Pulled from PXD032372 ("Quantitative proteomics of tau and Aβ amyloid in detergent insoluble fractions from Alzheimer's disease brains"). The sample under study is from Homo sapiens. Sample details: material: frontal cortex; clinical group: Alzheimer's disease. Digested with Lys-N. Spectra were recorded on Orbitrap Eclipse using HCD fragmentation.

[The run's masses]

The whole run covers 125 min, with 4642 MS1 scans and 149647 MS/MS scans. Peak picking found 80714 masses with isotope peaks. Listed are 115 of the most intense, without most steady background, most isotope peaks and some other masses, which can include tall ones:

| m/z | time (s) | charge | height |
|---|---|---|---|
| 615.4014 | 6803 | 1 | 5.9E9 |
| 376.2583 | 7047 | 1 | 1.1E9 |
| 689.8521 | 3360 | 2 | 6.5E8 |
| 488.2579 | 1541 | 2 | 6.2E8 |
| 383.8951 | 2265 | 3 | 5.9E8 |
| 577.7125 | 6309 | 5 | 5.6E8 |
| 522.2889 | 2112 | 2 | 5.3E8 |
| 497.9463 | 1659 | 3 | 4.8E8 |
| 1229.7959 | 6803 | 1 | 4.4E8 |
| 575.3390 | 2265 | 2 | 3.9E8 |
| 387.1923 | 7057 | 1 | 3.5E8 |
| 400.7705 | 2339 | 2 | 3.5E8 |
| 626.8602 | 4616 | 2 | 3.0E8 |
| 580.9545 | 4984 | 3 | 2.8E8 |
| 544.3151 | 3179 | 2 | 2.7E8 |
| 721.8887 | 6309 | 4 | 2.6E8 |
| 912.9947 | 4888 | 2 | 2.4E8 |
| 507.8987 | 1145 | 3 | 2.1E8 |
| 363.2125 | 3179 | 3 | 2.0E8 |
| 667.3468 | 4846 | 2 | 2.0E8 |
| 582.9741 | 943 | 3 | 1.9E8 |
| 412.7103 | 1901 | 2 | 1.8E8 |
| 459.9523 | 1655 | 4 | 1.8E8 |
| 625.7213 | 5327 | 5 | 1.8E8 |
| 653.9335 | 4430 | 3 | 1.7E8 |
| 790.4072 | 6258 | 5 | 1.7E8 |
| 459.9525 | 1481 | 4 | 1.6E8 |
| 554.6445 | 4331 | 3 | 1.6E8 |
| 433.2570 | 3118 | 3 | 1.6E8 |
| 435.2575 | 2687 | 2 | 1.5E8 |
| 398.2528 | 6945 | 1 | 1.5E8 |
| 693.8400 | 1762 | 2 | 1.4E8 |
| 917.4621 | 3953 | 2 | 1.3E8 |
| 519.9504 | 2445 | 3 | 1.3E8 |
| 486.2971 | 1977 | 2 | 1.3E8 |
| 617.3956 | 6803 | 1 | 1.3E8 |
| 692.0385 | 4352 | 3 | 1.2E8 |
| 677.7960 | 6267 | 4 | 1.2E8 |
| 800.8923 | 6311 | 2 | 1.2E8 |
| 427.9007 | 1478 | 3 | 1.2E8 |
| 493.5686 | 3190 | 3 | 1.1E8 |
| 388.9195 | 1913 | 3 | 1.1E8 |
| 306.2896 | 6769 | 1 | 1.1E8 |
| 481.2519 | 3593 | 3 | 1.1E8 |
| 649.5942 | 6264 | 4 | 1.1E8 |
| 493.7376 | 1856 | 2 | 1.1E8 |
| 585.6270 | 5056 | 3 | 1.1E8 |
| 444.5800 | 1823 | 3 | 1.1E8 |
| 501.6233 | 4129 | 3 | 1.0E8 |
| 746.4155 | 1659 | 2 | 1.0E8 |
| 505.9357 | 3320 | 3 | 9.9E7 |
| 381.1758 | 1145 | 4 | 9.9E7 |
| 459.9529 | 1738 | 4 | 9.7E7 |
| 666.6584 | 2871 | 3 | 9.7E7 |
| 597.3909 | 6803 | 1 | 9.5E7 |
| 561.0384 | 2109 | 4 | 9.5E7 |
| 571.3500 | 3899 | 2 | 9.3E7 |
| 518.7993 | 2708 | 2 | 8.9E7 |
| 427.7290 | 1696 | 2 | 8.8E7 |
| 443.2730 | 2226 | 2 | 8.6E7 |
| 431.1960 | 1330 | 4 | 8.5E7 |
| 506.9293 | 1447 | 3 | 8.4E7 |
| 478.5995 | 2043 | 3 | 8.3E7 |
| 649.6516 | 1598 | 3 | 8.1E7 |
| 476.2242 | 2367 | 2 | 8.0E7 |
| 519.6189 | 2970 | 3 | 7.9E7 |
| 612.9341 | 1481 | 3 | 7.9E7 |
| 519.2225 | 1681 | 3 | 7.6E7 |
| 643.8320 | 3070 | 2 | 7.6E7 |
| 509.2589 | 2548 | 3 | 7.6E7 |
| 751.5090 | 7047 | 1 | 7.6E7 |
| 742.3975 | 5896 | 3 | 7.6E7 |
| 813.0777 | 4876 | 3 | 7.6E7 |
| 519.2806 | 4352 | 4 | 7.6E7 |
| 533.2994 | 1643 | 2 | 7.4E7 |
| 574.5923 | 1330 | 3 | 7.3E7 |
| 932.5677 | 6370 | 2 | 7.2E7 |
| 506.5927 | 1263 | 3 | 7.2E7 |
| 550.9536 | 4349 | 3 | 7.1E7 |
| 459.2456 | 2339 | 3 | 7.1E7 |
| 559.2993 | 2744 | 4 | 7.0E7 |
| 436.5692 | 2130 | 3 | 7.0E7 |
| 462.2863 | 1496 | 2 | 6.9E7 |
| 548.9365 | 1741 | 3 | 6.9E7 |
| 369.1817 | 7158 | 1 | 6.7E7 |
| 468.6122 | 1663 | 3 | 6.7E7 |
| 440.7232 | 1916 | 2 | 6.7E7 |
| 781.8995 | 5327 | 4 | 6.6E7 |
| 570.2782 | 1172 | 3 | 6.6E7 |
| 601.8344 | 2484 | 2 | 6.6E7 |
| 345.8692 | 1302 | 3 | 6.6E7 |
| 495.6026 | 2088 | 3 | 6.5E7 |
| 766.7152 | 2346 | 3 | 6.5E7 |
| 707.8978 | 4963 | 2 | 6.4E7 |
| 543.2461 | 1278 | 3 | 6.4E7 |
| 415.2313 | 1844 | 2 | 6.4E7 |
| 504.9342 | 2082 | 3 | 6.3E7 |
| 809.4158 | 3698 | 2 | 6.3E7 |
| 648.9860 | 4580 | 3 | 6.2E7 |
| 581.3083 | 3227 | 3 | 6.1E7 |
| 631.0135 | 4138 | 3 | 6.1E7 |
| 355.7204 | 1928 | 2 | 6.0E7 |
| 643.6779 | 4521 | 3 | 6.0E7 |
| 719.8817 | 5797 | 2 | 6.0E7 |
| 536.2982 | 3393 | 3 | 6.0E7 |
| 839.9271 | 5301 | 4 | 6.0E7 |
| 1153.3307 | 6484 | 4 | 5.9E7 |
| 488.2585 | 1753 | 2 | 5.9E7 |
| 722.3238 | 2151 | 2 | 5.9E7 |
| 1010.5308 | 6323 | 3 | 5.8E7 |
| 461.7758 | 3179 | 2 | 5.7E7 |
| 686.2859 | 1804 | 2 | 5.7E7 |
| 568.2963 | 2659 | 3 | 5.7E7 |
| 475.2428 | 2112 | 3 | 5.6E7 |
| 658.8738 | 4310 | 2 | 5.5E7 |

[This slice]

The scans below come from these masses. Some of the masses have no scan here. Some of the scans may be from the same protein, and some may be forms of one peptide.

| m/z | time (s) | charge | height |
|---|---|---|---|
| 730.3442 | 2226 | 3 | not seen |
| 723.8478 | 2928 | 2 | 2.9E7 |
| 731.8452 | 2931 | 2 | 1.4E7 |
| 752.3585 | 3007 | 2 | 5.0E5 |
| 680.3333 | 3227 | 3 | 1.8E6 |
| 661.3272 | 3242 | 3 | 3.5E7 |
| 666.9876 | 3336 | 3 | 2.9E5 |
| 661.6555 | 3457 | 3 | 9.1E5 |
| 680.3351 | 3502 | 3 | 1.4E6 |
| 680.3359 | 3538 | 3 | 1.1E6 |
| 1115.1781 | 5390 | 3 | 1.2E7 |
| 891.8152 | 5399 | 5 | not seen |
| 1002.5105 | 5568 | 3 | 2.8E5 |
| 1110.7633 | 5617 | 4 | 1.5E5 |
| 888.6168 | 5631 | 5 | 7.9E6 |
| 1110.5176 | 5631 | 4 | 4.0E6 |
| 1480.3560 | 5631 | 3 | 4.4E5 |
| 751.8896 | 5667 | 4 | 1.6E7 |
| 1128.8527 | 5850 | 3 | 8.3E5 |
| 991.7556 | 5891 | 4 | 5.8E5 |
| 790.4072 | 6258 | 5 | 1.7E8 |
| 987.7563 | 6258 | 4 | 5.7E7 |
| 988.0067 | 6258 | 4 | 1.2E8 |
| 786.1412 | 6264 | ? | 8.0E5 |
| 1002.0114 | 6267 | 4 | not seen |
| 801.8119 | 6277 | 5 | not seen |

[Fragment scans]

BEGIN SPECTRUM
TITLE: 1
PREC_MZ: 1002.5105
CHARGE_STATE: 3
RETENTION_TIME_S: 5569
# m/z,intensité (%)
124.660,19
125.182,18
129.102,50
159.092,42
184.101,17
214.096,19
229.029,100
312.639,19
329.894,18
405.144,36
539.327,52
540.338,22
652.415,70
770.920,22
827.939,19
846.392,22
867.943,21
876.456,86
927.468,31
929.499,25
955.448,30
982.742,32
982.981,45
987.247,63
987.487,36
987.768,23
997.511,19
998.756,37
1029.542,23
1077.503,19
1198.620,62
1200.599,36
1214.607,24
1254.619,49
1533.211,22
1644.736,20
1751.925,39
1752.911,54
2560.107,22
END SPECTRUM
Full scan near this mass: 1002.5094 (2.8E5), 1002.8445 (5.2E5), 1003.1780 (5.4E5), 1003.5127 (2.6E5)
Candidate: KNSSYFVEWIPNN(+0.98)VKTAVC(+57.02)DIPPRGL
Confidence: fair
Close rivals: KNSSYFVEWIPN(+0.98)NVKTAVC(+57.02)DIPPRGL, speculative
Same sequence; the site is what is uncertain.
Protein: Tubulin beta-2A chain (TUBB2A, Q13885) (or a close relative)
Annotated peaks, assuming the first: 159.092 imm W; 539.327 y5; 652.415 y6; 770.920 y14(2+); 827.939 y15(2+); 867.943 y16-NH3(2+); 876.456 y16(2+); 927.468 y8; 955.448 b8; 1198.620 y11; 1254.619 b10; 1751.925 y16

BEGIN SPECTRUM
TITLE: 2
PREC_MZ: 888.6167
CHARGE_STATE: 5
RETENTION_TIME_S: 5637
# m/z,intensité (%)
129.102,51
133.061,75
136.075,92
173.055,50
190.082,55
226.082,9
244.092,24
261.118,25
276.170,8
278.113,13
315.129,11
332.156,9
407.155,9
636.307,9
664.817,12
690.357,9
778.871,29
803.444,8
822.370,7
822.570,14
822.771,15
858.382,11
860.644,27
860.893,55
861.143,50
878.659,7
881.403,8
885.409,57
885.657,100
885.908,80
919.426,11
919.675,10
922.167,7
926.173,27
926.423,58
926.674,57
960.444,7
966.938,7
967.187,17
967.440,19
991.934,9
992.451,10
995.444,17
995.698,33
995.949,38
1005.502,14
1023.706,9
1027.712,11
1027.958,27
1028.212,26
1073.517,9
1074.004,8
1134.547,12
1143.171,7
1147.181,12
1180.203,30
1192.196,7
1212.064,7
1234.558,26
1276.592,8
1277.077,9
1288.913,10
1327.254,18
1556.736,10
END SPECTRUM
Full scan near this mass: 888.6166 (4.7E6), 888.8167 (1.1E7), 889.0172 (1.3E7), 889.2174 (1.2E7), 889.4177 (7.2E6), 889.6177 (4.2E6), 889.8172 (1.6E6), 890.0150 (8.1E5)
Candidate: KFWEVISDEHGIDPTGSYHGDSDLQLERINVYYNEAAGN
Confidence: good
Protein: Tubulin beta-2A chain (TUBB2A, Q13885)
Annotated peaks: 133.061 y1; 136.075 imm Y; 173.055 y2-NH3; 190.082 y2; 244.092 y3-NH3; 261.118 y3; 276.170 b2; 315.129 y4-NH3; 332.156 y4; 407.155 int. YNE; 636.307 b10(2+); 664.817 b11(2+); 690.357 b5; 778.871 b13(2+); 803.444 b6; 858.382 b23(3+); 1005.502 b8; 1134.547 b9; 1556.736 b13

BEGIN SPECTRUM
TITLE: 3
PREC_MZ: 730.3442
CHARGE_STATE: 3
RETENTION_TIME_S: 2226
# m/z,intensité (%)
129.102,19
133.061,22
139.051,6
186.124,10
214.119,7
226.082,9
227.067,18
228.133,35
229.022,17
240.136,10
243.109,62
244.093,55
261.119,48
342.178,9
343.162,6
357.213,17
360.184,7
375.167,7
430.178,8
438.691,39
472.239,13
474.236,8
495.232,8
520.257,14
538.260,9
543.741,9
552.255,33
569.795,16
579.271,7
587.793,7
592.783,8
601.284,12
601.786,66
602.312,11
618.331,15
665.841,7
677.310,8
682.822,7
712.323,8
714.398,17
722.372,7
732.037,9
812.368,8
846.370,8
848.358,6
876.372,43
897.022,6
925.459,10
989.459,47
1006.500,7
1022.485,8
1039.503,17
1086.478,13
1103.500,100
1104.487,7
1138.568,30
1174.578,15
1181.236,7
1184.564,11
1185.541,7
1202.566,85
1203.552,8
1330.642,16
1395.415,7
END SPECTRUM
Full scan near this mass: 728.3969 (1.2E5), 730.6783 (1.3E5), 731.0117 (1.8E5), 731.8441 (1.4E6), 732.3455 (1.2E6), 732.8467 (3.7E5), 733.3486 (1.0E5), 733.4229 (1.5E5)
Candidate: KEVDEQM(+15.99)LNVQNKNSSYF
Confidence: good
Protein: Tubulin beta-2A chain (TUBB2A, Q13885) (or a close relative)
Annotated peaks: 186.124 int. NV-CO; 214.119 int. NV; 228.133 int. LN; 240.136 b2-H2O; 243.109 int. QN; 342.178 int. NVQ; 357.213 b3; 375.167 int. M(+15.99)LN; 430.178 b7-NH3(2+); 438.691 b7(2+); 472.239 b4; 474.236 int. M(+15.99)LNV; 495.232 b8(2+); 543.741 b9-NH3(2+); 552.255 b9(2+); 592.783 b10-H2O(2+); 601.284 b5; 601.786 b10(2+); 712.323 b6-NH3; 876.372 b7; 925.459 b8-CH4SO; 989.459 b8; 1039.503 b9-CH4SO; 1086.478 b9-NH3; 1103.500 b9; 1138.568 b10-CH4SO; 1174.578 a10; 1184.564 b10-H2O; 1185.541 b10-NH3; 1202.566 b10; 1330.642 b11

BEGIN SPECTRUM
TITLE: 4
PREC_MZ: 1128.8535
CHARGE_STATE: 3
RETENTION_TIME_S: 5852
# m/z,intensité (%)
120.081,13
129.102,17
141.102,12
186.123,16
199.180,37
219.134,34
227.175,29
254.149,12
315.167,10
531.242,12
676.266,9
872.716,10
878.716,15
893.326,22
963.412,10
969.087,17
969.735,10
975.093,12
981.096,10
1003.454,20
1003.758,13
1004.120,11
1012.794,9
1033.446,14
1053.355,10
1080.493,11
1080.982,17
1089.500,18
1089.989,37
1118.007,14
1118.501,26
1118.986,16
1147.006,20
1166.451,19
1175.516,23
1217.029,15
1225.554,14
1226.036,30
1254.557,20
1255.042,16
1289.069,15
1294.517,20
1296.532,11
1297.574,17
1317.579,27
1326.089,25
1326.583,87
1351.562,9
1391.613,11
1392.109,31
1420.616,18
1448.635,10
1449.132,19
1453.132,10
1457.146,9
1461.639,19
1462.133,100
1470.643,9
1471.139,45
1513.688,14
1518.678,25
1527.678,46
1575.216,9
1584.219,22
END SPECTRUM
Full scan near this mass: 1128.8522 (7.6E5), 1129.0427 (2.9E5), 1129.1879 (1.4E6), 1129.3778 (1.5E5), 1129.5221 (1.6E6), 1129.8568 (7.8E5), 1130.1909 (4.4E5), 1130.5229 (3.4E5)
Candidate: (+57.02)-KESESC(+57.02)DC(+57.02)LQGFQLTHSLGGGTGSGMGTLLIS
Confidence: speculative
Protein: Tubulin beta-2A chain (TUBB2A, Q13885) (or a close relative), if the peptide is right
Annotated peaks: 120.081 imm F; 186.123 b1; 219.134 y2; 315.167 b2; 531.242 b4; 676.266 b11(2+); 893.326 b7; 1053.355 b8; 1080.493 b18-H2O(2+); 1080.982 b18-NH3(2+); 1089.500 b18(2+); 1118.007 b19(2+); 1118.501 b19(2+)+i; 1166.451 b9; 1217.029 b22-NH3(2+); 1225.554 b22(2+); 1289.069 b24-NH3(2+); 1294.517 b10; 1297.574 b24(2+); 1317.579 b25-NH3(2+); 1326.089 b25(2+); 1391.613 b26(2+); 1392.109 b26(2+)+i; 1461.639 b28-H2O(2+); 1462.133 b28-NH3(2+); 1470.643 b28(2+); 1518.678 b29-NH3(2+); 1575.216 b30-NH3(2+)

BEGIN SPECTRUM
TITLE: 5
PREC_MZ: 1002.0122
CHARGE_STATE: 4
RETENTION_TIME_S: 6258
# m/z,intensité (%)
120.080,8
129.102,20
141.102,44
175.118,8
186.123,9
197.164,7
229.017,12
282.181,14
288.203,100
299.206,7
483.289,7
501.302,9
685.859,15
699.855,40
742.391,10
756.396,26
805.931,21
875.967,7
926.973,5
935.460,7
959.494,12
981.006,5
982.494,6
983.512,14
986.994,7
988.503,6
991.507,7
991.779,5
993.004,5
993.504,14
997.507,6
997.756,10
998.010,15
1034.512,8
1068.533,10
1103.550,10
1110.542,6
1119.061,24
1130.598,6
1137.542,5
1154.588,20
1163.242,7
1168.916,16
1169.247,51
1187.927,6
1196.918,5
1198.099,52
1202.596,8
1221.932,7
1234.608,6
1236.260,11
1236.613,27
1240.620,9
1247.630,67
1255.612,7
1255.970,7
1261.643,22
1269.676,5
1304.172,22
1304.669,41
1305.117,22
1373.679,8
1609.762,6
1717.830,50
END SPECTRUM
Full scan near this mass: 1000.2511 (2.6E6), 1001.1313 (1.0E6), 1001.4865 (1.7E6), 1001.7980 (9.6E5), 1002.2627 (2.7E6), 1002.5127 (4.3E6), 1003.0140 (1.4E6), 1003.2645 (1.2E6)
Candidate: (+57.02)-KLTTPTYGDLNHLVSATMSGVTTC(+57.02)LRFPGQLNADLR
Confidence: speculative
Close rivals: K(+57.02)LTTPTYGDLNHLVSATMSGVTTC(+57.02)LRFPGQLNADLR, speculative
Same sequence; the site is what is uncertain.
Protein: Tubulin beta-2A chain (TUBB2A, Q13885) (or a close relative), if the peptide is right
Annotated peaks, assuming the first: 120.080 imm F; 141.102 b2-H2O(2+); 175.118 y1; 186.123 b1; 282.181 b2-NH3; 288.203 y2; 299.206 b2; 483.289 b4-H2O; 501.302 b4; 699.855 b12(2+); 756.396 b13(2+); 805.931 b14(2+); 875.967 b16-H2O(2+); 926.973 b17-NH3(2+); 959.494 y17(2+); 997.507 precursor-H2O(4+); 997.756 precursor-NH3(4+); 998.010 precursor-NH3(4+)+i; 1034.512 b9; 1068.533 y19(2+); 1110.542 y20-NH3(2+); 1119.061 y20(2+); 1130.598 y10; 1154.588 y21(2+); 1168.916 y32(3+); 1169.247 y32(3+)+i; 1198.099 y22(2+); 1202.596 y33(3+); 1247.630 y23(2+); 1261.643 b11; 1269.676 y11-NH3; 1304.172 y24(2+); 1304.669 y24(2+)+i

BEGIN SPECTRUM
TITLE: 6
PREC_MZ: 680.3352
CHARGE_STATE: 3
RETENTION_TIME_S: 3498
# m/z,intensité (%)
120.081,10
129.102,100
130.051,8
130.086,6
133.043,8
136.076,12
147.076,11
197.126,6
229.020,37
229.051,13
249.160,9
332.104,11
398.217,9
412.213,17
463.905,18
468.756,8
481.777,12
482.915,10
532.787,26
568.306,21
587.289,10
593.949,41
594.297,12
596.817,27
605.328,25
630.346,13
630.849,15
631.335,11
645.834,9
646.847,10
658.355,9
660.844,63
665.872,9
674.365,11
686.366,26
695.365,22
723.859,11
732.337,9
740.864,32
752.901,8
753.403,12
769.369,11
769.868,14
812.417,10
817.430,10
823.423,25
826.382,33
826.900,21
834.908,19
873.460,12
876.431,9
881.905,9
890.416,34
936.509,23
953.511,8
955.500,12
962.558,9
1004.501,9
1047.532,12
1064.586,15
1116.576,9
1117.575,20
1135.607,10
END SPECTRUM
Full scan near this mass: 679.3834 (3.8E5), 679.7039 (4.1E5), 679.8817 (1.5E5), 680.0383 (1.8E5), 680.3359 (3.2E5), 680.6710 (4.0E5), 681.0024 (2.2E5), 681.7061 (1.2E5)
Candidate: MRE(+57.02)IVHIQAGQC(+57.02)GNQIGA
Confidence: speculative
Close rivals: MRE(+57.02)IVHLQAGQC(+57.02)GNQIGA, speculative; (+57.02)-MREIVHIQAGQC(+57.02)GNQIGA, speculative; M(+57.02)REIVHIQAGQC(+57.02)GNQIGA, speculative
Protein: Tubulin beta-2A chain (TUBB2A, Q13885) (or a close relative), if the peptide is right
Annotated peaks, assuming the first: 133.043 imm C(cam); 147.076 y2; 332.104 int. C(+57.02)GN; 412.213 b6(2+); 468.756 b7(2+); 532.787 b8(2+); 568.306 b9(2+); 587.289 b4; 596.817 b10(2+); 660.844 b11(2+); 686.366 b5; 732.337 b12-NH3(2+); 740.864 b12(2+); 769.369 b13(2+); 769.868 b13(2+)+i; 823.423 b6; 826.382 b14(2+); 876.431 y16(2+); 881.905 b15-NH3(2+); 890.416 b15(2+); 936.509 b7; 1047.532 b8-NH3; 1064.586 b8; 1117.575 b9-H2O; 1135.607 b9

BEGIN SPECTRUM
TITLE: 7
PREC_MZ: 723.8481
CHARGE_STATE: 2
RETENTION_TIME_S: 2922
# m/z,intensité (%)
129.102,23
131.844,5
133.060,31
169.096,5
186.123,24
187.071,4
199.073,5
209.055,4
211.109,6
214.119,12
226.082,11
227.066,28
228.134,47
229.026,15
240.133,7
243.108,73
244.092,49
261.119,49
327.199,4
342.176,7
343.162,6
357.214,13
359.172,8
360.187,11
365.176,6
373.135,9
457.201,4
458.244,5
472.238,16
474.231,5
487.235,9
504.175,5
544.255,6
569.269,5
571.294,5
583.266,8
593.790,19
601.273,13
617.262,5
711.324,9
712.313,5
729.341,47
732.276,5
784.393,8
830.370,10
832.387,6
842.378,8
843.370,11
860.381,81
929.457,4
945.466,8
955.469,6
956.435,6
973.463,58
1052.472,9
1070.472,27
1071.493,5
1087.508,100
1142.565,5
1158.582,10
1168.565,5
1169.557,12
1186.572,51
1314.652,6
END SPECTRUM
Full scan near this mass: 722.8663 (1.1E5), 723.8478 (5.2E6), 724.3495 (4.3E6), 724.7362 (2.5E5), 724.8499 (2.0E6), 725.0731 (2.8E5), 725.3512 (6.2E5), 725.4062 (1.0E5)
Candidate: KEVDEQMLNVQN
Confidence: firm
Protein: Tubulin beta-2A chain (TUBB2A, Q13885) (or a close relative)
Annotated peaks: 133.060 y1; 186.123 int. NV-CO; 214.119 int. NV; 228.134 int. LN; 240.133 b2-H2O; 243.108 y2-H2O; 244.092 y2-NH3; 261.119 y2; 327.199 int. LNV; 342.176 y3-H2O; 343.162 y3-NH3; 357.214 b3; 359.172 int. MLN; 360.187 y3; 365.176 b6(2+); 373.135 int. DEQ; 457.201 y4-NH3; 458.244 int. MLNV; 472.238 b4; 474.231 y4; 487.235 b8(2+); 504.175 int. DEQM; 544.255 b9(2+); 583.266 b5-H2O; 593.790 b10(2+); 711.324 b6-H2O; 712.313 b6-NH3; 729.341 b6; 832.387 a7; 842.378 b7-H2O; 860.381 b7; 945.466 a8; 956.435 b8-NH3; 973.463 b8; 1070.472 b9-NH3; 1087.508 b9; 1158.582 a10; 1168.565 b10-H2O; 1169.557 b10-NH3; 1186.572 b10

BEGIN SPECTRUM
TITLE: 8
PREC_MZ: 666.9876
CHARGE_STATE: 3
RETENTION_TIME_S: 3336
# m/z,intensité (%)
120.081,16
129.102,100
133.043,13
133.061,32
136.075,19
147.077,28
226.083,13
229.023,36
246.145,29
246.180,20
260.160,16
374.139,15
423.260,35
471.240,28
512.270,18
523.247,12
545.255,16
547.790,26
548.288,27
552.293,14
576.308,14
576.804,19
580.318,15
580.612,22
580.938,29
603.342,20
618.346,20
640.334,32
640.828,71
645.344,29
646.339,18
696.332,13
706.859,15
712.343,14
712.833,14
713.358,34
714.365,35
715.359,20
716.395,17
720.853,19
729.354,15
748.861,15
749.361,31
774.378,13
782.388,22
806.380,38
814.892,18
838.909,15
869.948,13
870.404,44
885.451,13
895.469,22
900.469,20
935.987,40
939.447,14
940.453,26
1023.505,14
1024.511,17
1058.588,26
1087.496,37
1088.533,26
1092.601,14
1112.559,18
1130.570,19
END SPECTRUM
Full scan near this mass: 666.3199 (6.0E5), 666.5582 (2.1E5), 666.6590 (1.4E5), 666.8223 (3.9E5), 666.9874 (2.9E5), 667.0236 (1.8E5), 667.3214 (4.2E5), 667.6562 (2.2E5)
Candidate: M(+15.99)REIVHIQAGQ(+0.98)C(+57.02)GNQIGA
Confidence: speculative
Close rivals: M(+15.99)REIVHIQAGQC(+57.02)GN(+0.98)QIGA, speculative; M(+15.99)REIVHIQ(+0.98)AGQC(+57.02)GNQIGA, speculative; M(+15.99)REIVHLQ(+0.98)AGQC(+57.02)GNQIGA, speculative
Protein: Tubulin beta-2A chain (TUBB2A, Q13885) (or a close relative)
Annotated peaks, assuming the first: 133.043 imm C(cam); 147.077 y2; 260.160 y3; 512.270 b8(2+); 547.790 b9(2+); 548.288 b9(2+)+i; 576.308 b10(2+); 640.828 b11(2+); 645.344 b5; 720.853 b12(2+); 749.361 b13(2+); 782.388 b6; 806.380 b14(2+); 870.404 b15(2+); 895.469 b7

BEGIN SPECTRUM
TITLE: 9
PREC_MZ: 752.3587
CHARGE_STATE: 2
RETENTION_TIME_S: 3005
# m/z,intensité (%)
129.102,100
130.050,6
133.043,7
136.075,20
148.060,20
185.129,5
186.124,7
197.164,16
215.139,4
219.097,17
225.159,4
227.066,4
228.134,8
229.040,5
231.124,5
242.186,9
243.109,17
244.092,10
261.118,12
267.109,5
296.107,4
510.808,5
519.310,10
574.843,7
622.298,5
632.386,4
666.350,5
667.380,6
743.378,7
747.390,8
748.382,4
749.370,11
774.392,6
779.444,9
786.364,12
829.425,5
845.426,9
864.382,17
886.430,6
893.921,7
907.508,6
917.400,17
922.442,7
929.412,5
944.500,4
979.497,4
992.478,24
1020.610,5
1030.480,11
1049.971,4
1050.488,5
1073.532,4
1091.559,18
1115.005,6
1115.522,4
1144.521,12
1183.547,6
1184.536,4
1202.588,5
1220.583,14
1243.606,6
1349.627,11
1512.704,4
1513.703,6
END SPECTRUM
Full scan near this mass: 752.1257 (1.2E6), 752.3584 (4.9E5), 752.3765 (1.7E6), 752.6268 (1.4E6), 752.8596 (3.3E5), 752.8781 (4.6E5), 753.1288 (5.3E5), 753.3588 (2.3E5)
Candidate: KEVD(+57.02)EQMLNVQN
Confidence: speculative
Close rivals: KE(+57.02)VDEQMLNVQN, speculative; KEVDE(+57.02)QMLNVQN, speculative
Same sequence; the site is what is uncertain.
Protein: Tubulin beta-2A chain (TUBB2A, Q13885) (or a close relative), if the peptide is right
Annotated peaks, assuming the first: 243.109 y2-H2O; 244.092 y2-NH3; 261.118 y2; 622.298 b10(2+); 786.364 b6; 917.400 b7; 1030.480 b8; 1144.521 b9

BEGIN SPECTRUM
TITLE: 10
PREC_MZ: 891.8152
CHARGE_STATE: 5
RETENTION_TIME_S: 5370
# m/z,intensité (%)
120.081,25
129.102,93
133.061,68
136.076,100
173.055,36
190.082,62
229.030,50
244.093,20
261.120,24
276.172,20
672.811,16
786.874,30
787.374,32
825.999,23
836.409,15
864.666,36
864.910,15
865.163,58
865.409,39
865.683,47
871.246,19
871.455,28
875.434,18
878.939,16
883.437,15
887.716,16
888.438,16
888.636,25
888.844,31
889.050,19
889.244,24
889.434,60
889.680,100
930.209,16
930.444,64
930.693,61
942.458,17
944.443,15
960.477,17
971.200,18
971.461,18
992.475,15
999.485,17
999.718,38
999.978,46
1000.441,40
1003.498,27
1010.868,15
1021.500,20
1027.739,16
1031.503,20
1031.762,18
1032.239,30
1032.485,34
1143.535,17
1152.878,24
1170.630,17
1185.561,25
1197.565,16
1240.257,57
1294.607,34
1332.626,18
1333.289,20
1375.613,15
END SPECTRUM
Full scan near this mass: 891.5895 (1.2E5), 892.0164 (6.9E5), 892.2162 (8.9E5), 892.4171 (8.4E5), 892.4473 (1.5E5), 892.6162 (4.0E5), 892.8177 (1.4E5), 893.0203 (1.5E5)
Candidate: KFW(+15.99)EVISDEHGIDPTGSYHGDSDLQLERINVYYNEAAGN
Confidence: speculative
Protein: Tubulin beta-2A chain (TUBB2A, Q13885), if the peptide is right
Annotated peaks: 120.081 imm F; 133.061 y1; 136.076 imm Y; 173.055 y2-NH3; 190.082 y2; 244.093 y3-NH3; 261.120 y3; 276.172 b2; 672.811 b11(2+); 786.874 b13(2+); 787.374 b13(2+)+i; 889.434 b7-NH3; 1000.441 y9; 1003.498 b8-H2O; 1021.500 b8; 1185.561 b31(3+)

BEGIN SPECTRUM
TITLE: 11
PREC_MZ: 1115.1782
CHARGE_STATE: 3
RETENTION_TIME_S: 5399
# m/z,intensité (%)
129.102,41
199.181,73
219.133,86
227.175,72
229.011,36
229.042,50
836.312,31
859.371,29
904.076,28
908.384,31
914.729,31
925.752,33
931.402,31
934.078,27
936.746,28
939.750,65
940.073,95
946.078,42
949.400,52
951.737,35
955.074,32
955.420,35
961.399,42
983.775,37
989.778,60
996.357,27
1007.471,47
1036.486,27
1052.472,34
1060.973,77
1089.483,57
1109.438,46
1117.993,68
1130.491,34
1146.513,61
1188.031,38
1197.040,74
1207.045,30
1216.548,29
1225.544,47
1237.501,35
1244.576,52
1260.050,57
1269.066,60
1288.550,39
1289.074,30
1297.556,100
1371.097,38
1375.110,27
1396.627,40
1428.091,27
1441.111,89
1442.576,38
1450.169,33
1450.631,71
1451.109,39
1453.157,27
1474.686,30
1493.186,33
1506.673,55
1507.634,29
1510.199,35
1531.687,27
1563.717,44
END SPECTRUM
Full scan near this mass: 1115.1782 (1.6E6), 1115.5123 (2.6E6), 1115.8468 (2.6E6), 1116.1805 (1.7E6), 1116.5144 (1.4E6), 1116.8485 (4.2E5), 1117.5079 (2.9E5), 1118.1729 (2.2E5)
Candidate: KESESC(+57.02)DC(+57.02)LQGFQLTHSLGGGTGSGM(+15.99)GTLLIS
Confidence: good
Protein: Tubulin beta-2A chain (TUBB2A, Q13885) (or a close relative)
Annotated peaks: 199.181 int. LL-CO; 219.133 y2; 227.175 int. LL; 836.312 b7; 996.357 b8; 1052.472 b18-NH3(2+); 1060.973 b18(2+); 1089.483 b19(2+); 1109.438 b9; 1117.993 b20(2+); 1146.513 b21(2+); 1188.031 b22-H2O(2+); 1197.040 b22(2+); 1216.548 b23-H2O(2+); 1225.544 b23(2+); 1237.501 b10; 1260.050 b24-H2O(2+); 1269.066 b24(2+); 1288.550 b25-H2O(2+); 1289.074 b25-NH3(2+); 1297.556 b25(2+); 1371.097 b26(2+); 1441.111 b28-H2O(2+); 1506.673 b29(2+)

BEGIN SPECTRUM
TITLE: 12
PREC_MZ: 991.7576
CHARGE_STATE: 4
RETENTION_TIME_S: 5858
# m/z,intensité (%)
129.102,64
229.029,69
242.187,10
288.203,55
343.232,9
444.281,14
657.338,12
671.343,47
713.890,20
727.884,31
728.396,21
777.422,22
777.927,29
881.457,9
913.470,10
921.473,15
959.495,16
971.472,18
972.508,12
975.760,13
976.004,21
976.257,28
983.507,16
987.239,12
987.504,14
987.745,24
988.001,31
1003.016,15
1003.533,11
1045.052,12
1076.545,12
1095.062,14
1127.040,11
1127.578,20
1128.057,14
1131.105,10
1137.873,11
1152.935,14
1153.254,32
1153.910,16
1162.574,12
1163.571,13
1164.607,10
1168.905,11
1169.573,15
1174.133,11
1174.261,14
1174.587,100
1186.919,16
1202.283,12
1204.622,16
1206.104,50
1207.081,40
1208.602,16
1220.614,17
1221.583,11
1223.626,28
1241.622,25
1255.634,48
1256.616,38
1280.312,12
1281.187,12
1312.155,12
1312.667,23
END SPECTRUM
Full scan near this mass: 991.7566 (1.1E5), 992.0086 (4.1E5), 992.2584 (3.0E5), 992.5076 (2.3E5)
Candidate: KLTTPTYGDLNHLVSATM(+15.99)SGVTTC(+57.02)LRFPGQLNADLR
Confidence: good
Protein: Tubulin beta-2A chain (TUBB2A, Q13885) (or a close relative)
Annotated peaks: 242.187 b2; 288.203 y2; 343.232 b3; 444.281 b4; 671.343 b12(2+); 727.884 b13(2+); 777.422 b14(2+); 777.927 b14(2+)+i; 881.457 y15(2+); 959.495 y17(2+); 971.472 b18-H2O(2+); 975.760 precursor-CH4SO(4+); 976.004 precursor-CH4SO(4+)+i; 976.257 precursor-CH4SO(4+)+2i; 987.239 precursor-H2O(4+); 987.504 precursor-NH3(4+); 1003.016 y18(2+); 1076.545 y19(2+); 1095.062 y20-CH4SO(2+); 1127.040 y20(2+); 1162.574 y21(2+); 1174.261 y32(3+); 1204.622 b11; 1206.104 y22(2+); 1223.626 y23-CH4SO(2+); 1241.622 y34(3+); 1255.634 y23(2+); 1312.155 y24(2+); 1312.667 y24(2+)+i

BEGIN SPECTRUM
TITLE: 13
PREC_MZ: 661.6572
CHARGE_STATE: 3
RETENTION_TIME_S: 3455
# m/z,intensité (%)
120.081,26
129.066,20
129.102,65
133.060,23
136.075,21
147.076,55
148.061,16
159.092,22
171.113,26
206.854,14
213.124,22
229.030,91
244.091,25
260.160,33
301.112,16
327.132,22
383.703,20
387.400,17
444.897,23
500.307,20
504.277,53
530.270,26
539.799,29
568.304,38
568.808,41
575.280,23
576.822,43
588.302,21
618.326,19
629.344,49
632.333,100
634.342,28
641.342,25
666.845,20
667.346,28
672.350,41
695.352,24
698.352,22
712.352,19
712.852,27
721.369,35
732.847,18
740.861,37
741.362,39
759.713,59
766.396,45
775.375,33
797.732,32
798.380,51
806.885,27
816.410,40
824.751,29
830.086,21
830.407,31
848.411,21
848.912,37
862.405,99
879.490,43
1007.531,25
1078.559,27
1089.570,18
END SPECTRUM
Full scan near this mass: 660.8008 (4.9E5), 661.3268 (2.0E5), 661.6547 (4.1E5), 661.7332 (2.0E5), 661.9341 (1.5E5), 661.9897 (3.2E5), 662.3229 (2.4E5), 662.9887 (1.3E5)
Candidate: MREIVHIQAGQC(+57.02)GN(+0.98)QIGA
Confidence: tentative
Close rivals: MREIVHLQAGQC(+57.02)GN(+0.98)QIGA, tentative
These differ only by I and L, which have the same mass.
Protein: Tubulin beta-2A chain (TUBB2A, Q13885) (or a close relative)
Annotated peaks, assuming the first: 129.066 y2-H2O; 147.076 y2; 260.160 y3; 301.112 int. GN(+0.98)Q; 383.703 b6(2+); 504.277 b8(2+); 530.270 b4; 539.799 b9(2+); 568.304 b10(2+); 568.808 b10(2+)+i; 629.344 b5; 632.333 b11(2+); 712.352 b12(2+); 712.852 b12(2+)+i; 740.861 b13(2+); 741.362 b13(2+)+i; 766.396 b6; 775.375 y15-NH3(2+); 798.380 b14(2+); 848.411 y16(2+); 848.912 y16(2+)+i; 862.405 b15(2+); 879.490 b7; 1007.531 b8

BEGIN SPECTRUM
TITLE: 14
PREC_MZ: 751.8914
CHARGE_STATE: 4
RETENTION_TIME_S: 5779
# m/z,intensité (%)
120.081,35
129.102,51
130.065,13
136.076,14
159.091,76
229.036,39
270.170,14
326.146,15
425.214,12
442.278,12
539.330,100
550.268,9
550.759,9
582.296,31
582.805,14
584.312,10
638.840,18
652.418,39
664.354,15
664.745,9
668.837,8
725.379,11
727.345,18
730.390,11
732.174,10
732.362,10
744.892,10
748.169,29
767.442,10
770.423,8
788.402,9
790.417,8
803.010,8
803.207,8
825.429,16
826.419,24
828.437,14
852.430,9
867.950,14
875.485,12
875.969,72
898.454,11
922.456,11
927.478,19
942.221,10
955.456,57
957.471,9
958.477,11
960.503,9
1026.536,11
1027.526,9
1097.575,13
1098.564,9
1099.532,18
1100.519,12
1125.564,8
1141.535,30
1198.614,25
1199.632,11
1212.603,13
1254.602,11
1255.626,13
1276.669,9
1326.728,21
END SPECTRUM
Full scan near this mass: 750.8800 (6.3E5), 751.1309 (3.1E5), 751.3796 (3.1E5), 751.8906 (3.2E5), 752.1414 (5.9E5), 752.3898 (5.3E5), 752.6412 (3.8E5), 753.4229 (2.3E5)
Candidate: KNSSYFVEWIPNNVKTAVC(+57.02)DIPPRGL
Confidence: firm
Protein: Tubulin beta-2A chain (TUBB2A, Q13885) (or a close relative)
Annotated peaks: 120.081 imm F; 136.076 imm Y; 159.091 imm W; 270.170 y5(2+); 326.146 int. PNN; 425.214 int. PNNV; 442.278 y4; 539.330 y5; 584.312 y16(3+); 652.418 y6; 727.345 b6; 767.442 y7; 770.423 y14(2+); 826.419 b7; 875.969 y16(2+); 927.478 y8; 955.456 b8; 958.477 b25(3+); 1026.536 y9; 1097.575 y10; 1141.535 b9; 1198.614 y11; 1254.602 b10; 1326.728 y12

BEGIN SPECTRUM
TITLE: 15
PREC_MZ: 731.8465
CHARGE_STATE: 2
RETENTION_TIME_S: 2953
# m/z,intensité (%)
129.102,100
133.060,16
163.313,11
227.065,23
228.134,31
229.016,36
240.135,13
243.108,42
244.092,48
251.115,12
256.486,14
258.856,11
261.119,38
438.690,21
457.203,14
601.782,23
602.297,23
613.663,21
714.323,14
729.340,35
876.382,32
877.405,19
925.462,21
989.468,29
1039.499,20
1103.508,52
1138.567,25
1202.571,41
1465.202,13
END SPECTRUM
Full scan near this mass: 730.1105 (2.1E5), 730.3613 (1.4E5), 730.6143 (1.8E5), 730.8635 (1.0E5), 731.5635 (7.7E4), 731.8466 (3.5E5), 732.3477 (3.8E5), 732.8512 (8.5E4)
Compared with scan 7, the neutral mass is about 16.00 Da heavier. The peaks in common include that scan's b6, y1 and y2. Shifted by that mass, divided by the ion's charge: scan 7's b7 to 876.382, b8 to 989.468, b9 to 1103.508, b10 to 1202.571, b10(2+) to 601.782.
Candidate: KEVDEQM(+15.99)LNVQN
Confidence: firm
Protein: Tubulin beta-2A chain (TUBB2A, Q13885) (or a close relative)
Annotated peaks: 133.060 y1; 228.134 int. LN; 240.135 b2-H2O; 243.108 y2-H2O; 244.092 y2-NH3; 261.119 y2; 438.690 b7(2+); 457.203 y4-NH3; 601.782 b10(2+); 729.340 b6; 876.382 b7; 925.462 b8-CH4SO; 989.468 b8; 1039.499 b9-CH4SO; 1103.508 b9; 1138.567 b10-CH4SO; 1202.571 b10

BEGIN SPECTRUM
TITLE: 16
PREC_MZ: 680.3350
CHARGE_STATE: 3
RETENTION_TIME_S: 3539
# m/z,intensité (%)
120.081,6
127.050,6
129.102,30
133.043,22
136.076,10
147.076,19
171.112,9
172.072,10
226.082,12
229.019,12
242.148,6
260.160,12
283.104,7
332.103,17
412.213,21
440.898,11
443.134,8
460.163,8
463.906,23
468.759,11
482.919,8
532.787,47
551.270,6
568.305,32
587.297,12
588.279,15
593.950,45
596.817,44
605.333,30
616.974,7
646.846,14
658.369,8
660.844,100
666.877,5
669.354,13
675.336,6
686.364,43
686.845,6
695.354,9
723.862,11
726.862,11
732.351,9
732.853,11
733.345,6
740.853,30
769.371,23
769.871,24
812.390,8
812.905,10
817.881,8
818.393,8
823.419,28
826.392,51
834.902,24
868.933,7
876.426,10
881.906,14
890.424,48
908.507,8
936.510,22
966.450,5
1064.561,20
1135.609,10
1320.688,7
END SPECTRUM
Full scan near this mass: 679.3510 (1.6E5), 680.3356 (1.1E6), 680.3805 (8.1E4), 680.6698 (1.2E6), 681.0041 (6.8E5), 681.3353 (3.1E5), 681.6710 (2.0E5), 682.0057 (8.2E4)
Candidate: MRE(+57.02)IVHIQAGQC(+57.02)GNQIGA
Confidence: speculative
Close rivals: MRE(+57.02)IVHLQAGQC(+57.02)GNQIGA, speculative; M(+57.02)REIVHIQAGQC(+57.02)GNQIGA, speculative; (+57.02)-MREIVHIQAGQC(+57.02)GNQIGA, speculative
Protein: Tubulin beta-2A chain (TUBB2A, Q13885) (or a close relative), if the peptide is right
Annotated peaks, assuming the first: 133.043 imm C(cam); 147.076 y2; 171.112 int. IG; 172.072 int. GN; 242.148 y3-H2O; 260.160 y3; 332.103 int. C(+57.02)GN; 412.213 b6(2+); 460.163 int. QC(+57.02)GN; 468.759 b7(2+); 532.787 b8(2+); 568.305 b9(2+); 587.297 b4; 596.817 b10(2+); 658.369 a5; 660.844 b11(2+); 686.364 b5; 726.862 y14(2+); 732.351 b12-NH3(2+); 732.853 b12-NH3(2+)+i; 740.853 b12(2+); 769.371 b13(2+); 769.871 b13(2+)+i; 817.881 b14-NH3(2+); 823.419 b6; 826.392 b14(2+); 876.426 y16(2+); 881.906 b15-NH3(2+); 890.424 b15(2+); 908.507 a7; 936.510 b7; 1064.561 b8; 1135.609 b9; 1320.688 b11

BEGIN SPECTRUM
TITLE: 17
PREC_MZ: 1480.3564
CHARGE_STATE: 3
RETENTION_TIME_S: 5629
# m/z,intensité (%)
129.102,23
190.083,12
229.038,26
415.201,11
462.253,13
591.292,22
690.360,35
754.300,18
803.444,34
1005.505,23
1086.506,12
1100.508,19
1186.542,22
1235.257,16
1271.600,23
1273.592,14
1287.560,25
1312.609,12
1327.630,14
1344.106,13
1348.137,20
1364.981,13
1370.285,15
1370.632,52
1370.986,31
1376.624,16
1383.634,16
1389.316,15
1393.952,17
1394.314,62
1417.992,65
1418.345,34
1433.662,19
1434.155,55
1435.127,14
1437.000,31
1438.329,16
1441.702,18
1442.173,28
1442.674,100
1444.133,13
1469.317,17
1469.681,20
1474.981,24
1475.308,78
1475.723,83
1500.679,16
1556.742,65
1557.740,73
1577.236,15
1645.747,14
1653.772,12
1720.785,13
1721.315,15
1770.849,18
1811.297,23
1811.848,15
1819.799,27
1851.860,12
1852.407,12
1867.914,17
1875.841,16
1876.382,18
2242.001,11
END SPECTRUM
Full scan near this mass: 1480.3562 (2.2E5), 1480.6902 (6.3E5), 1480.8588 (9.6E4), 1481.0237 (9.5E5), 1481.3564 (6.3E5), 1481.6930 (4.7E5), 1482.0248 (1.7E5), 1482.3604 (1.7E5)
The same neutral mass as scan 2, at another charge and at about the same time. The peaks in common include that scan's b5, b6, b8, b13 and y2.
Candidate: KFWEVISDEHGIDPTGSYHGDSDLQLERINVYYNEAAGN
Confidence: good
Protein: Tubulin beta-2A chain (TUBB2A, Q13885)
Annotated peaks: 190.083 y2; 462.253 b3; 591.292 b4; 690.360 b5; 803.444 b6; 1005.505 b8; 1271.600 b10; 1433.662 y26-NH3(2+); 1434.155 y26-NH3(2+)+i; 1441.702 b12; 1442.173 y26(2+); 1556.742 b13; 1557.740 b13+i; 1653.772 b14; 1811.848 b16

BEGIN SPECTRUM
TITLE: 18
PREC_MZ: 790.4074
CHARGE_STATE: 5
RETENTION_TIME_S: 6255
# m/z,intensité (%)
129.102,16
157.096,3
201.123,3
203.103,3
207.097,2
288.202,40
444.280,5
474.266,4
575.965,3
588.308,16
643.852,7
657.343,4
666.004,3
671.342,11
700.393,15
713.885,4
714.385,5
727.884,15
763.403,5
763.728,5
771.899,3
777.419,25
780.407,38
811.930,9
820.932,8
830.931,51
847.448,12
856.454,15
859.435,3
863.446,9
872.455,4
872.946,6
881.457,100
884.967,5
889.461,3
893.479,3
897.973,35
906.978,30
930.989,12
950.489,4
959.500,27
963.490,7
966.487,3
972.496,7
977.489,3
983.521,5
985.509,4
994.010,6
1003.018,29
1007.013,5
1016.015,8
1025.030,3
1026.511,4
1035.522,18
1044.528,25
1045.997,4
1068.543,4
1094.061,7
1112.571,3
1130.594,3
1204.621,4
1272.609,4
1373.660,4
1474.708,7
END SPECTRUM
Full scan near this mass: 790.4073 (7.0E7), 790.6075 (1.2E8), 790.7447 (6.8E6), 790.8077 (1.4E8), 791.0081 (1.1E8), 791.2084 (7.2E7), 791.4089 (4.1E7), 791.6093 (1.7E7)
Relative to scan 12, this peptide measures about 16.00 Da lighter. Recurring here: that scan's b11, b12(2+), b13(2+), b14(2+), y2, y15(2+), y17(2+) and y18(2+). Shifted by that mass, divided by the ion's charge: that scan's y19(2+) to 1068.543.
Candidate: KLTTPTYGDLNHLVSATMSGVTTC(+57.02)LRFPGQLNADLR
Confidence: firm
Protein: Tubulin beta-2A chain (TUBB2A, Q13885) (or a close relative)
Annotated peaks: 129.102 int. GV-CO; 157.096 int. GV; 201.123 int. VT; 203.103 int. TT; 288.202 y2; 444.280 b4; 474.266 y4; 588.308 y5; 643.852 y11(2+); 671.342 b12(2+); 700.393 y12(2+); 727.884 b13(2+); 771.899 y13-NH3(2+); 777.419 b14(2+); 780.407 y13(2+); 811.930 b15-H2O(2+); 820.932 b15(2+); 830.931 y14(2+); 847.448 b16-H2O(2+); 856.454 b16(2+); 872.455 y15-H2O(2+); 872.946 y15-NH3(2+); 881.457 y15(2+); 897.973 b17-H2O(2+); 906.978 b17(2+); 930.989 y16(2+); 950.489 y17-H2O(2+); 959.500 y17(2+); 963.490 b18-H2O(2+); 972.496 b18(2+); 977.489 b9; 983.521 y9; 994.010 y18-H2O(2+); 1003.018 y18(2+); 1007.013 b19-H2O(2+); 1016.015 b19(2+); 1035.522 b20-H2O(2+); 1044.528 b20(2+); 1068.543 y19(2+); 1094.061 b21(2+); 1130.594 y10; 1204.621 b11

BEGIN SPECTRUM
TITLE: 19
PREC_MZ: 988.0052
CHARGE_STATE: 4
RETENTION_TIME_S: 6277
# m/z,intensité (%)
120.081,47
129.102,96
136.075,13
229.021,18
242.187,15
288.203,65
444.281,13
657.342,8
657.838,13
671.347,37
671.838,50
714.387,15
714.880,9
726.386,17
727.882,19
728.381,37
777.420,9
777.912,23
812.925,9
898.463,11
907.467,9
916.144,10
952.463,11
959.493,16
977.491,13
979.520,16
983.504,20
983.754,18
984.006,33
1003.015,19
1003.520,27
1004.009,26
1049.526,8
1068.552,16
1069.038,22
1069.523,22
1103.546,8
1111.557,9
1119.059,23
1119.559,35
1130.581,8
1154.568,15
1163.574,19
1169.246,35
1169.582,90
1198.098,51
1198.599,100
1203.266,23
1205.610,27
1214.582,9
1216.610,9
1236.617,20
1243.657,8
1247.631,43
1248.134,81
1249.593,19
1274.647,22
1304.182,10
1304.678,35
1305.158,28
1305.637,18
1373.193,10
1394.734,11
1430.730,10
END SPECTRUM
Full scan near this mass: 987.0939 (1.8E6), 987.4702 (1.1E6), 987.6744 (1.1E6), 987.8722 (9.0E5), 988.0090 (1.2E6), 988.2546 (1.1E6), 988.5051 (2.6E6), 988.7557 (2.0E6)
Relative to scan 18, this peptide measures about 0.99 Da heavier. The peaks in common include that scan's b4, b9, y2, y10, y17(2+), y18(2+) and y19(2+). Moved by the same mass, divided by the ion's charge: that scan's b11 to 1205.610, b12(2+) to 671.838, b13(2+) to 728.381, b14(2+) to 777.912, b17(2+) to 907.467.
Candidate: KLTTPTYGDLN(+0.98)HLVSATMSGVTTC(+57.02)LRFPGQLNADLR
Confidence: good
Protein: Tubulin beta-2A chain (TUBB2A, Q13885) (or a close relative)
Annotated peaks: 120.081 imm F; 136.075 imm Y; 242.187 b2; 288.203 y2; 444.281 b4; 671.838 b12(2+); 728.381 b13(2+); 777.912 b14(2+); 812.925 b15-NH3(2+); 898.463 b17-H2O(2+); 907.467 b17(2+); 959.493 y17(2+); 977.491 b9; 983.504 precursor-H2O(4+); 983.754 precursor-NH3(4+); 984.006 precursor-NH3(4+)+i; 1003.015 y18(2+); 1003.520 y18(2+)+i; 1068.552 y19(2+); 1119.059 y20(2+); 1119.559 y20(2+)+i; 1130.581 y10; 1154.568 y21(2+); 1169.246 y32(3+); 1169.582 y32(3+)+i; 1198.098 y22(2+); 1198.599 y22(2+)+i; 1205.610 b11; 1236.617 y34(3+); 1247.631 y23(2+); 1248.134 y23(2+)+i; 1304.182 y24(2+)

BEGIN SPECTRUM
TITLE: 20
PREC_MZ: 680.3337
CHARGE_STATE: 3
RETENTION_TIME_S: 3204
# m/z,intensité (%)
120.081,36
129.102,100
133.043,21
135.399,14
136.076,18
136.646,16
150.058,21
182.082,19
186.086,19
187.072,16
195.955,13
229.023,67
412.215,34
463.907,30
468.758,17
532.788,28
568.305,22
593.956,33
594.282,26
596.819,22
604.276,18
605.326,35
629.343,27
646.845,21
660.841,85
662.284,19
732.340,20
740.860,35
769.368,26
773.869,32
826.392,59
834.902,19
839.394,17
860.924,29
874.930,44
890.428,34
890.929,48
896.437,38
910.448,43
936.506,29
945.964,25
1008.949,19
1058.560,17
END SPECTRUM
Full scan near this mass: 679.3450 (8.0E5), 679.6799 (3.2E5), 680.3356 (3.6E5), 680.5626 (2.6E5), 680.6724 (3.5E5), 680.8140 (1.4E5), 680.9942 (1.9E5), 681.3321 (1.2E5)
Candidate: MREIVH(+57.02)IQAGQC(+57.02)GNQIGA
Confidence: tentative
Close rivals: MREIVH(+57.02)LQAGQC(+57.02)GNQIGA, tentative
These differ only by I and L, which have the same mass.
Protein: Tubulin beta-2A chain (TUBB2A, Q13885) (or a close relative)
Annotated peaks, assuming the first: 133.043 imm C(cam); 412.215 b6(2+); 468.758 b7(2+); 532.788 b8(2+); 568.305 b9(2+); 596.819 b10(2+); 629.343 b5; 660.841 b11(2+); 732.340 b12-NH3(2+); 740.860 b12(2+); 769.368 b13(2+); 826.392 b14(2+); 890.428 b15(2+); 890.929 b15(2+)+i; 936.506 b7; 945.964 y17-NH3(2+)

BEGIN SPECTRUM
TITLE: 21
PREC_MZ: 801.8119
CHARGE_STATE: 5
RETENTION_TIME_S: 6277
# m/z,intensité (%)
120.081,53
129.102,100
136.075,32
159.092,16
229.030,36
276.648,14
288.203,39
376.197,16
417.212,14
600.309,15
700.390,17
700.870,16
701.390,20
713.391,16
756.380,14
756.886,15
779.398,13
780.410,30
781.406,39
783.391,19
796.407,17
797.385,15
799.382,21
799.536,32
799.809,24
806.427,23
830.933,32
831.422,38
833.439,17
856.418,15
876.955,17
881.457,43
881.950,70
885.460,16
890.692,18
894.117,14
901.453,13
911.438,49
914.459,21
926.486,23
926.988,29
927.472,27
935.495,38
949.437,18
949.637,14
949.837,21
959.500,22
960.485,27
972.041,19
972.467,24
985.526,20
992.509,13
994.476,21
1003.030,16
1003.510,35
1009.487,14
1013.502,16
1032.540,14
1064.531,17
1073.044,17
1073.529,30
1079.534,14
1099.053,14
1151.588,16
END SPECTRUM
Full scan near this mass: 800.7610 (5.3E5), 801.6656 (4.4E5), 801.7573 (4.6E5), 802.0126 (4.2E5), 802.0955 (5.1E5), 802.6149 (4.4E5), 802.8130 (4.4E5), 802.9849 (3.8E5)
Candidate: KLTTPTYGDLNH(+57.02)LVSATMSGVTTC(+57.02)LRFPGQLNADLR
Confidence: speculative
Close rivals: KLTTPTYGD(+57.02)LNHLVSATMSGVTTC(+57.02)LRFPGQLNADLR, speculative
Same sequence; the site is what is uncertain.
Protein: Tubulin beta-2A chain (TUBB2A, Q13885) (or a close relative), if the peptide is right
Annotated peaks, assuming the first: 120.081 imm F; 136.075 imm Y; 288.203 y2; 700.390 y12(2+); 701.390 y6; 780.410 y13(2+); 830.933 y14(2+); 881.457 y15(2+); 926.486 b17-H2O(2+); 926.988 b17-NH3(2+); 935.495 b17(2+); 959.500 y17(2+); 960.485 b9-NH3; 992.509 b18-NH3(2+); 1003.030 y18(2+); 1064.531 b20-NH3(2+); 1073.044 b20(2+)

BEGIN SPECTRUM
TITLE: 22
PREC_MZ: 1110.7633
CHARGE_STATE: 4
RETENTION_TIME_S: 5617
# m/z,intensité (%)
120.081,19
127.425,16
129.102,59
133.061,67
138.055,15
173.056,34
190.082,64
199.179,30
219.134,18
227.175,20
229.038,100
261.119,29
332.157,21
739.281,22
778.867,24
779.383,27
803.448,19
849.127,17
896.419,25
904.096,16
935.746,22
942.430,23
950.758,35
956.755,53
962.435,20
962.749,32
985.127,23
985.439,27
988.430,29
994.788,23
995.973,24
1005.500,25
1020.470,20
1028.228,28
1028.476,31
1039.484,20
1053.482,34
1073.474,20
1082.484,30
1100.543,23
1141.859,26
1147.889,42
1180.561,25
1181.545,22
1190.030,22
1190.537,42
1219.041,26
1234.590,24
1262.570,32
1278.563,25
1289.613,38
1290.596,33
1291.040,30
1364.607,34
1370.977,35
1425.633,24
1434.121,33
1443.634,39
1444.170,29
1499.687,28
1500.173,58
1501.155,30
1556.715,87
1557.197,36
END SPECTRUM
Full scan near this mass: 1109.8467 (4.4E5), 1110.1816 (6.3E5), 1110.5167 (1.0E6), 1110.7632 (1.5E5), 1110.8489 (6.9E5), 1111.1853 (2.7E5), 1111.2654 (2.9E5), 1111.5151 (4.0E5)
Candidate: KFWEVISDEHGIDPTGSYHGDSDLQLERINVYYN(+0.98)EAAGN
Confidence: tentative
Close rivals: KFWEVISDEHGIDPTGSYHGDSDLQLERIN(+0.98)VYYNEAAGN, speculative; KFWEVISDEHGIDPTGSYHGDSDLQ(+0.98)LERINVYYNEAAGN, speculative
Same sequence; the site is what is uncertain.
Protein: Tubulin beta-2A chain (TUBB2A, Q13885), if the peptide is right
Annotated peaks, assuming the first: 120.081 imm F; 133.061 y1; 173.056 y2-NH3; 190.082 y2; 261.119 y3; 332.157 y4; 739.281 y7; 778.867 b13(2+); 803.448 b6; 1005.500 b8; 1181.545 y21-NH3(2+); 1190.030 y21(2+); 1190.537 y21(2+)+i; 1234.590 b32(3+); 1262.570 y22-H2O(2+); 1278.563 b23-NH3(2+); 1434.121 y26-NH3(2+); 1500.173 y27(2+); 1556.715 b13

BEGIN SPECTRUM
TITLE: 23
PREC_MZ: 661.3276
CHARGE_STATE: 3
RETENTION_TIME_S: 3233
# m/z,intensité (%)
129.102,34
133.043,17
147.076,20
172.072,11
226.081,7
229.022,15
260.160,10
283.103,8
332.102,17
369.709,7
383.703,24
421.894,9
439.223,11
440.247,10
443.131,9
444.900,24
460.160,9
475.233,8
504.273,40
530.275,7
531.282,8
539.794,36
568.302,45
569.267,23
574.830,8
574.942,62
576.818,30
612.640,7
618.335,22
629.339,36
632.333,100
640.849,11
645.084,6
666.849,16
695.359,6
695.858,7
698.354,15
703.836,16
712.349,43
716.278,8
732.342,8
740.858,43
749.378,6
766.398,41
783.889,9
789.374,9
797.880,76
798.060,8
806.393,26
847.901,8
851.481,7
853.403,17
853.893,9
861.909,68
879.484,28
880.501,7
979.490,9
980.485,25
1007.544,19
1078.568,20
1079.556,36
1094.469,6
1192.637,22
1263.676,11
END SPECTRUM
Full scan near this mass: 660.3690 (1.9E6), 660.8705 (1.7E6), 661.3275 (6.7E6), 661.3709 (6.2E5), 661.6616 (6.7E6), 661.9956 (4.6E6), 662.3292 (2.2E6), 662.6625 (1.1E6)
Candidate: MREIVHIQAGQC(+57.02)GNQIGA
Confidence: tentative
Close rivals: MREIVHLQAGQC(+57.02)GNQIGA, tentative
These differ only by I and L, which have the same mass.
Protein: Tubulin beta-2A chain (TUBB2A, Q13885) (or a close relative)
Annotated peaks, assuming the first: 133.043 imm C(cam); 147.076 y2; 172.072 int. GN; 260.160 y3; 332.102 int. C(+57.02)GN; 383.703 b6(2+); 440.247 b7(2+); 460.160 int. QC(+57.02)GN; 504.273 b8(2+); 530.275 b4; 531.282 b9-NH3(2+); 539.794 b9(2+); 568.302 b10(2+); 629.339 b5; 632.333 b11(2+); 703.836 b12-NH3(2+); 712.349 b12(2+); 732.342 b13-NH3(2+); 740.858 b13(2+); 749.378 b6-NH3; 766.398 b6; 789.374 b14-NH3(2+); 797.880 b14(2+); 853.403 b15-NH3(2+); 861.909 b15(2+); 879.484 b7; 1007.544 b8; 1078.568 b9; 1263.676 b11

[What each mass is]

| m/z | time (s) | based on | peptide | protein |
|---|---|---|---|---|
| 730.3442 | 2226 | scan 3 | KEVDEQM(+15.99)LNVQNKNSSYF | TUBB2A (or a close relative) |
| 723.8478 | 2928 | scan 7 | KEVDEQMLNVQN | TUBB2A (or a close relative) |
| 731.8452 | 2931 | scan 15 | KEVDEQM(+15.99)LNVQN | TUBB2A (or a close relative) |
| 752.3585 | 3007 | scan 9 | KEVD(+57.02)EQMLNVQN (only a guess) | TUBB2A (or a close relative), if the peptide is right |
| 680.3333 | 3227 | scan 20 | MREIVH(+57.02)IQAGQC(+57.02)GNQIGA (I or L uncertain) | TUBB2A (or a close relative) |
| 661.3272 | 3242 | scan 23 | MREIVHIQAGQC(+57.02)GNQIGA (I or L uncertain) | TUBB2A (or a close relative) |
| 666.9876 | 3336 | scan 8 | M(+15.99)REIVHIQAGQ(+0.98)C(+57.02)GNQIGA (site uncertain) | TUBB2A (or a close relative) |
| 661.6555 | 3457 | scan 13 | MREIVHIQAGQC(+57.02)GN(+0.98)QIGA (I or L uncertain) | TUBB2A (or a close relative) |
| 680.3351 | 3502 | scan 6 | MRE(+57.02)IVHIQAGQC(+57.02)GNQIGA (only a guess) | TUBB2A (or a close relative), if the peptide is right |
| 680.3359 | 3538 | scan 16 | MRE(+57.02)IVHIQAGQC(+57.02)GNQIGA (only a guess) | TUBB2A (or a close relative), if the peptide is right |
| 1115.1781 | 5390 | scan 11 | KESESC(+57.02)DC(+57.02)LQGFQLTHSLGGGTGSGM(+15.99)GTLLIS | TUBB2A (or a close relative) |
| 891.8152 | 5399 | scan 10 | KFW(+15.99)EVISDEHGIDPTGSYHGDSDLQLERINVYYNEAAGN (only a guess) | TUBB2A, if the peptide is right |
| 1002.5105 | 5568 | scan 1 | KNSSYFVEWIPNN(+0.98)VKTAVC(+57.02)DIPPRGL (site uncertain) | TUBB2A (or a close relative) |
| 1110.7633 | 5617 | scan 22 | KFWEVISDEHGIDPTGSYHGDSDLQLERINVYYN(+0.98)EAAGN (only a guess) | TUBB2A, if the peptide is right |
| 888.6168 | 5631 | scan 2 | KFWEVISDEHGIDPTGSYHGDSDLQLERINVYYNEAAGN | TUBB2A |
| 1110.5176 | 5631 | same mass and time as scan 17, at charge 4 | KFWEVISDEHGIDPTGSYHGDSDLQLERINVYYNEAAGN | TUBB2A |
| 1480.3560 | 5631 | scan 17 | KFWEVISDEHGIDPTGSYHGDSDLQLERINVYYNEAAGN | TUBB2A |
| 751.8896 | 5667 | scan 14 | KNSSYFVEWIPNNVKTAVC(+57.02)DIPPRGL | TUBB2A (or a close relative) |
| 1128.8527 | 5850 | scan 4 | (+57.02)-KESESC(+57.02)DC(+57.02)LQGFQLTHSLGGGTGSGMGTLLIS (only a guess) | TUBB2A (or a close relative), if the peptide is right |
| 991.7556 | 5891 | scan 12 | KLTTPTYGDLNHLVSATM(+15.99)SGVTTC(+57.02)LRFPGQLNADLR | TUBB2A (or a close relative) |
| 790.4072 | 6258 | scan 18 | KLTTPTYGDLNHLVSATMSGVTTC(+57.02)LRFPGQLNADLR | TUBB2A (or a close relative) |
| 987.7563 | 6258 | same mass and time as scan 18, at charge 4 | KLTTPTYGDLNHLVSATMSGVTTC(+57.02)LRFPGQLNADLR | TUBB2A (or a close relative) |
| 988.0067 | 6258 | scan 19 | KLTTPTYGDLN(+0.98)HLVSATMSGVTTC(+57.02)LRFPGQLNADLR | TUBB2A (or a close relative) |
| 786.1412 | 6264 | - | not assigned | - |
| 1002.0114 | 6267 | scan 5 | (+57.02)-KLTTPTYGDLNHLVSATMSGVTTC(+57.02)LRFPGQLNADLR (only a guess) | TUBB2A (or a close relative), if the peptide is right |
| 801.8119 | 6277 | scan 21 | KLTTPTYGDLNH(+57.02)LVSATMSGVTTC(+57.02)LRFPGQLNADLR (only a guess) | TUBB2A (or a close relative), if the peptide is right |

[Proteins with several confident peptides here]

- Scans 1, 2, 3, 7, 8, 11, 12, 13, 14, 15, 17, 18, 19, 20 and 23: 7 peptides of Tubulin beta-2A chain (TUBB2A, Q13885). These scans cover residues 1-57, 122-153, 216-251 and 324-361 of its 445 residues. 6 of the peptides could also come from a close relative. Scans 4, 5, 6, 9, 10, 16, 21 and 22 may belong here too.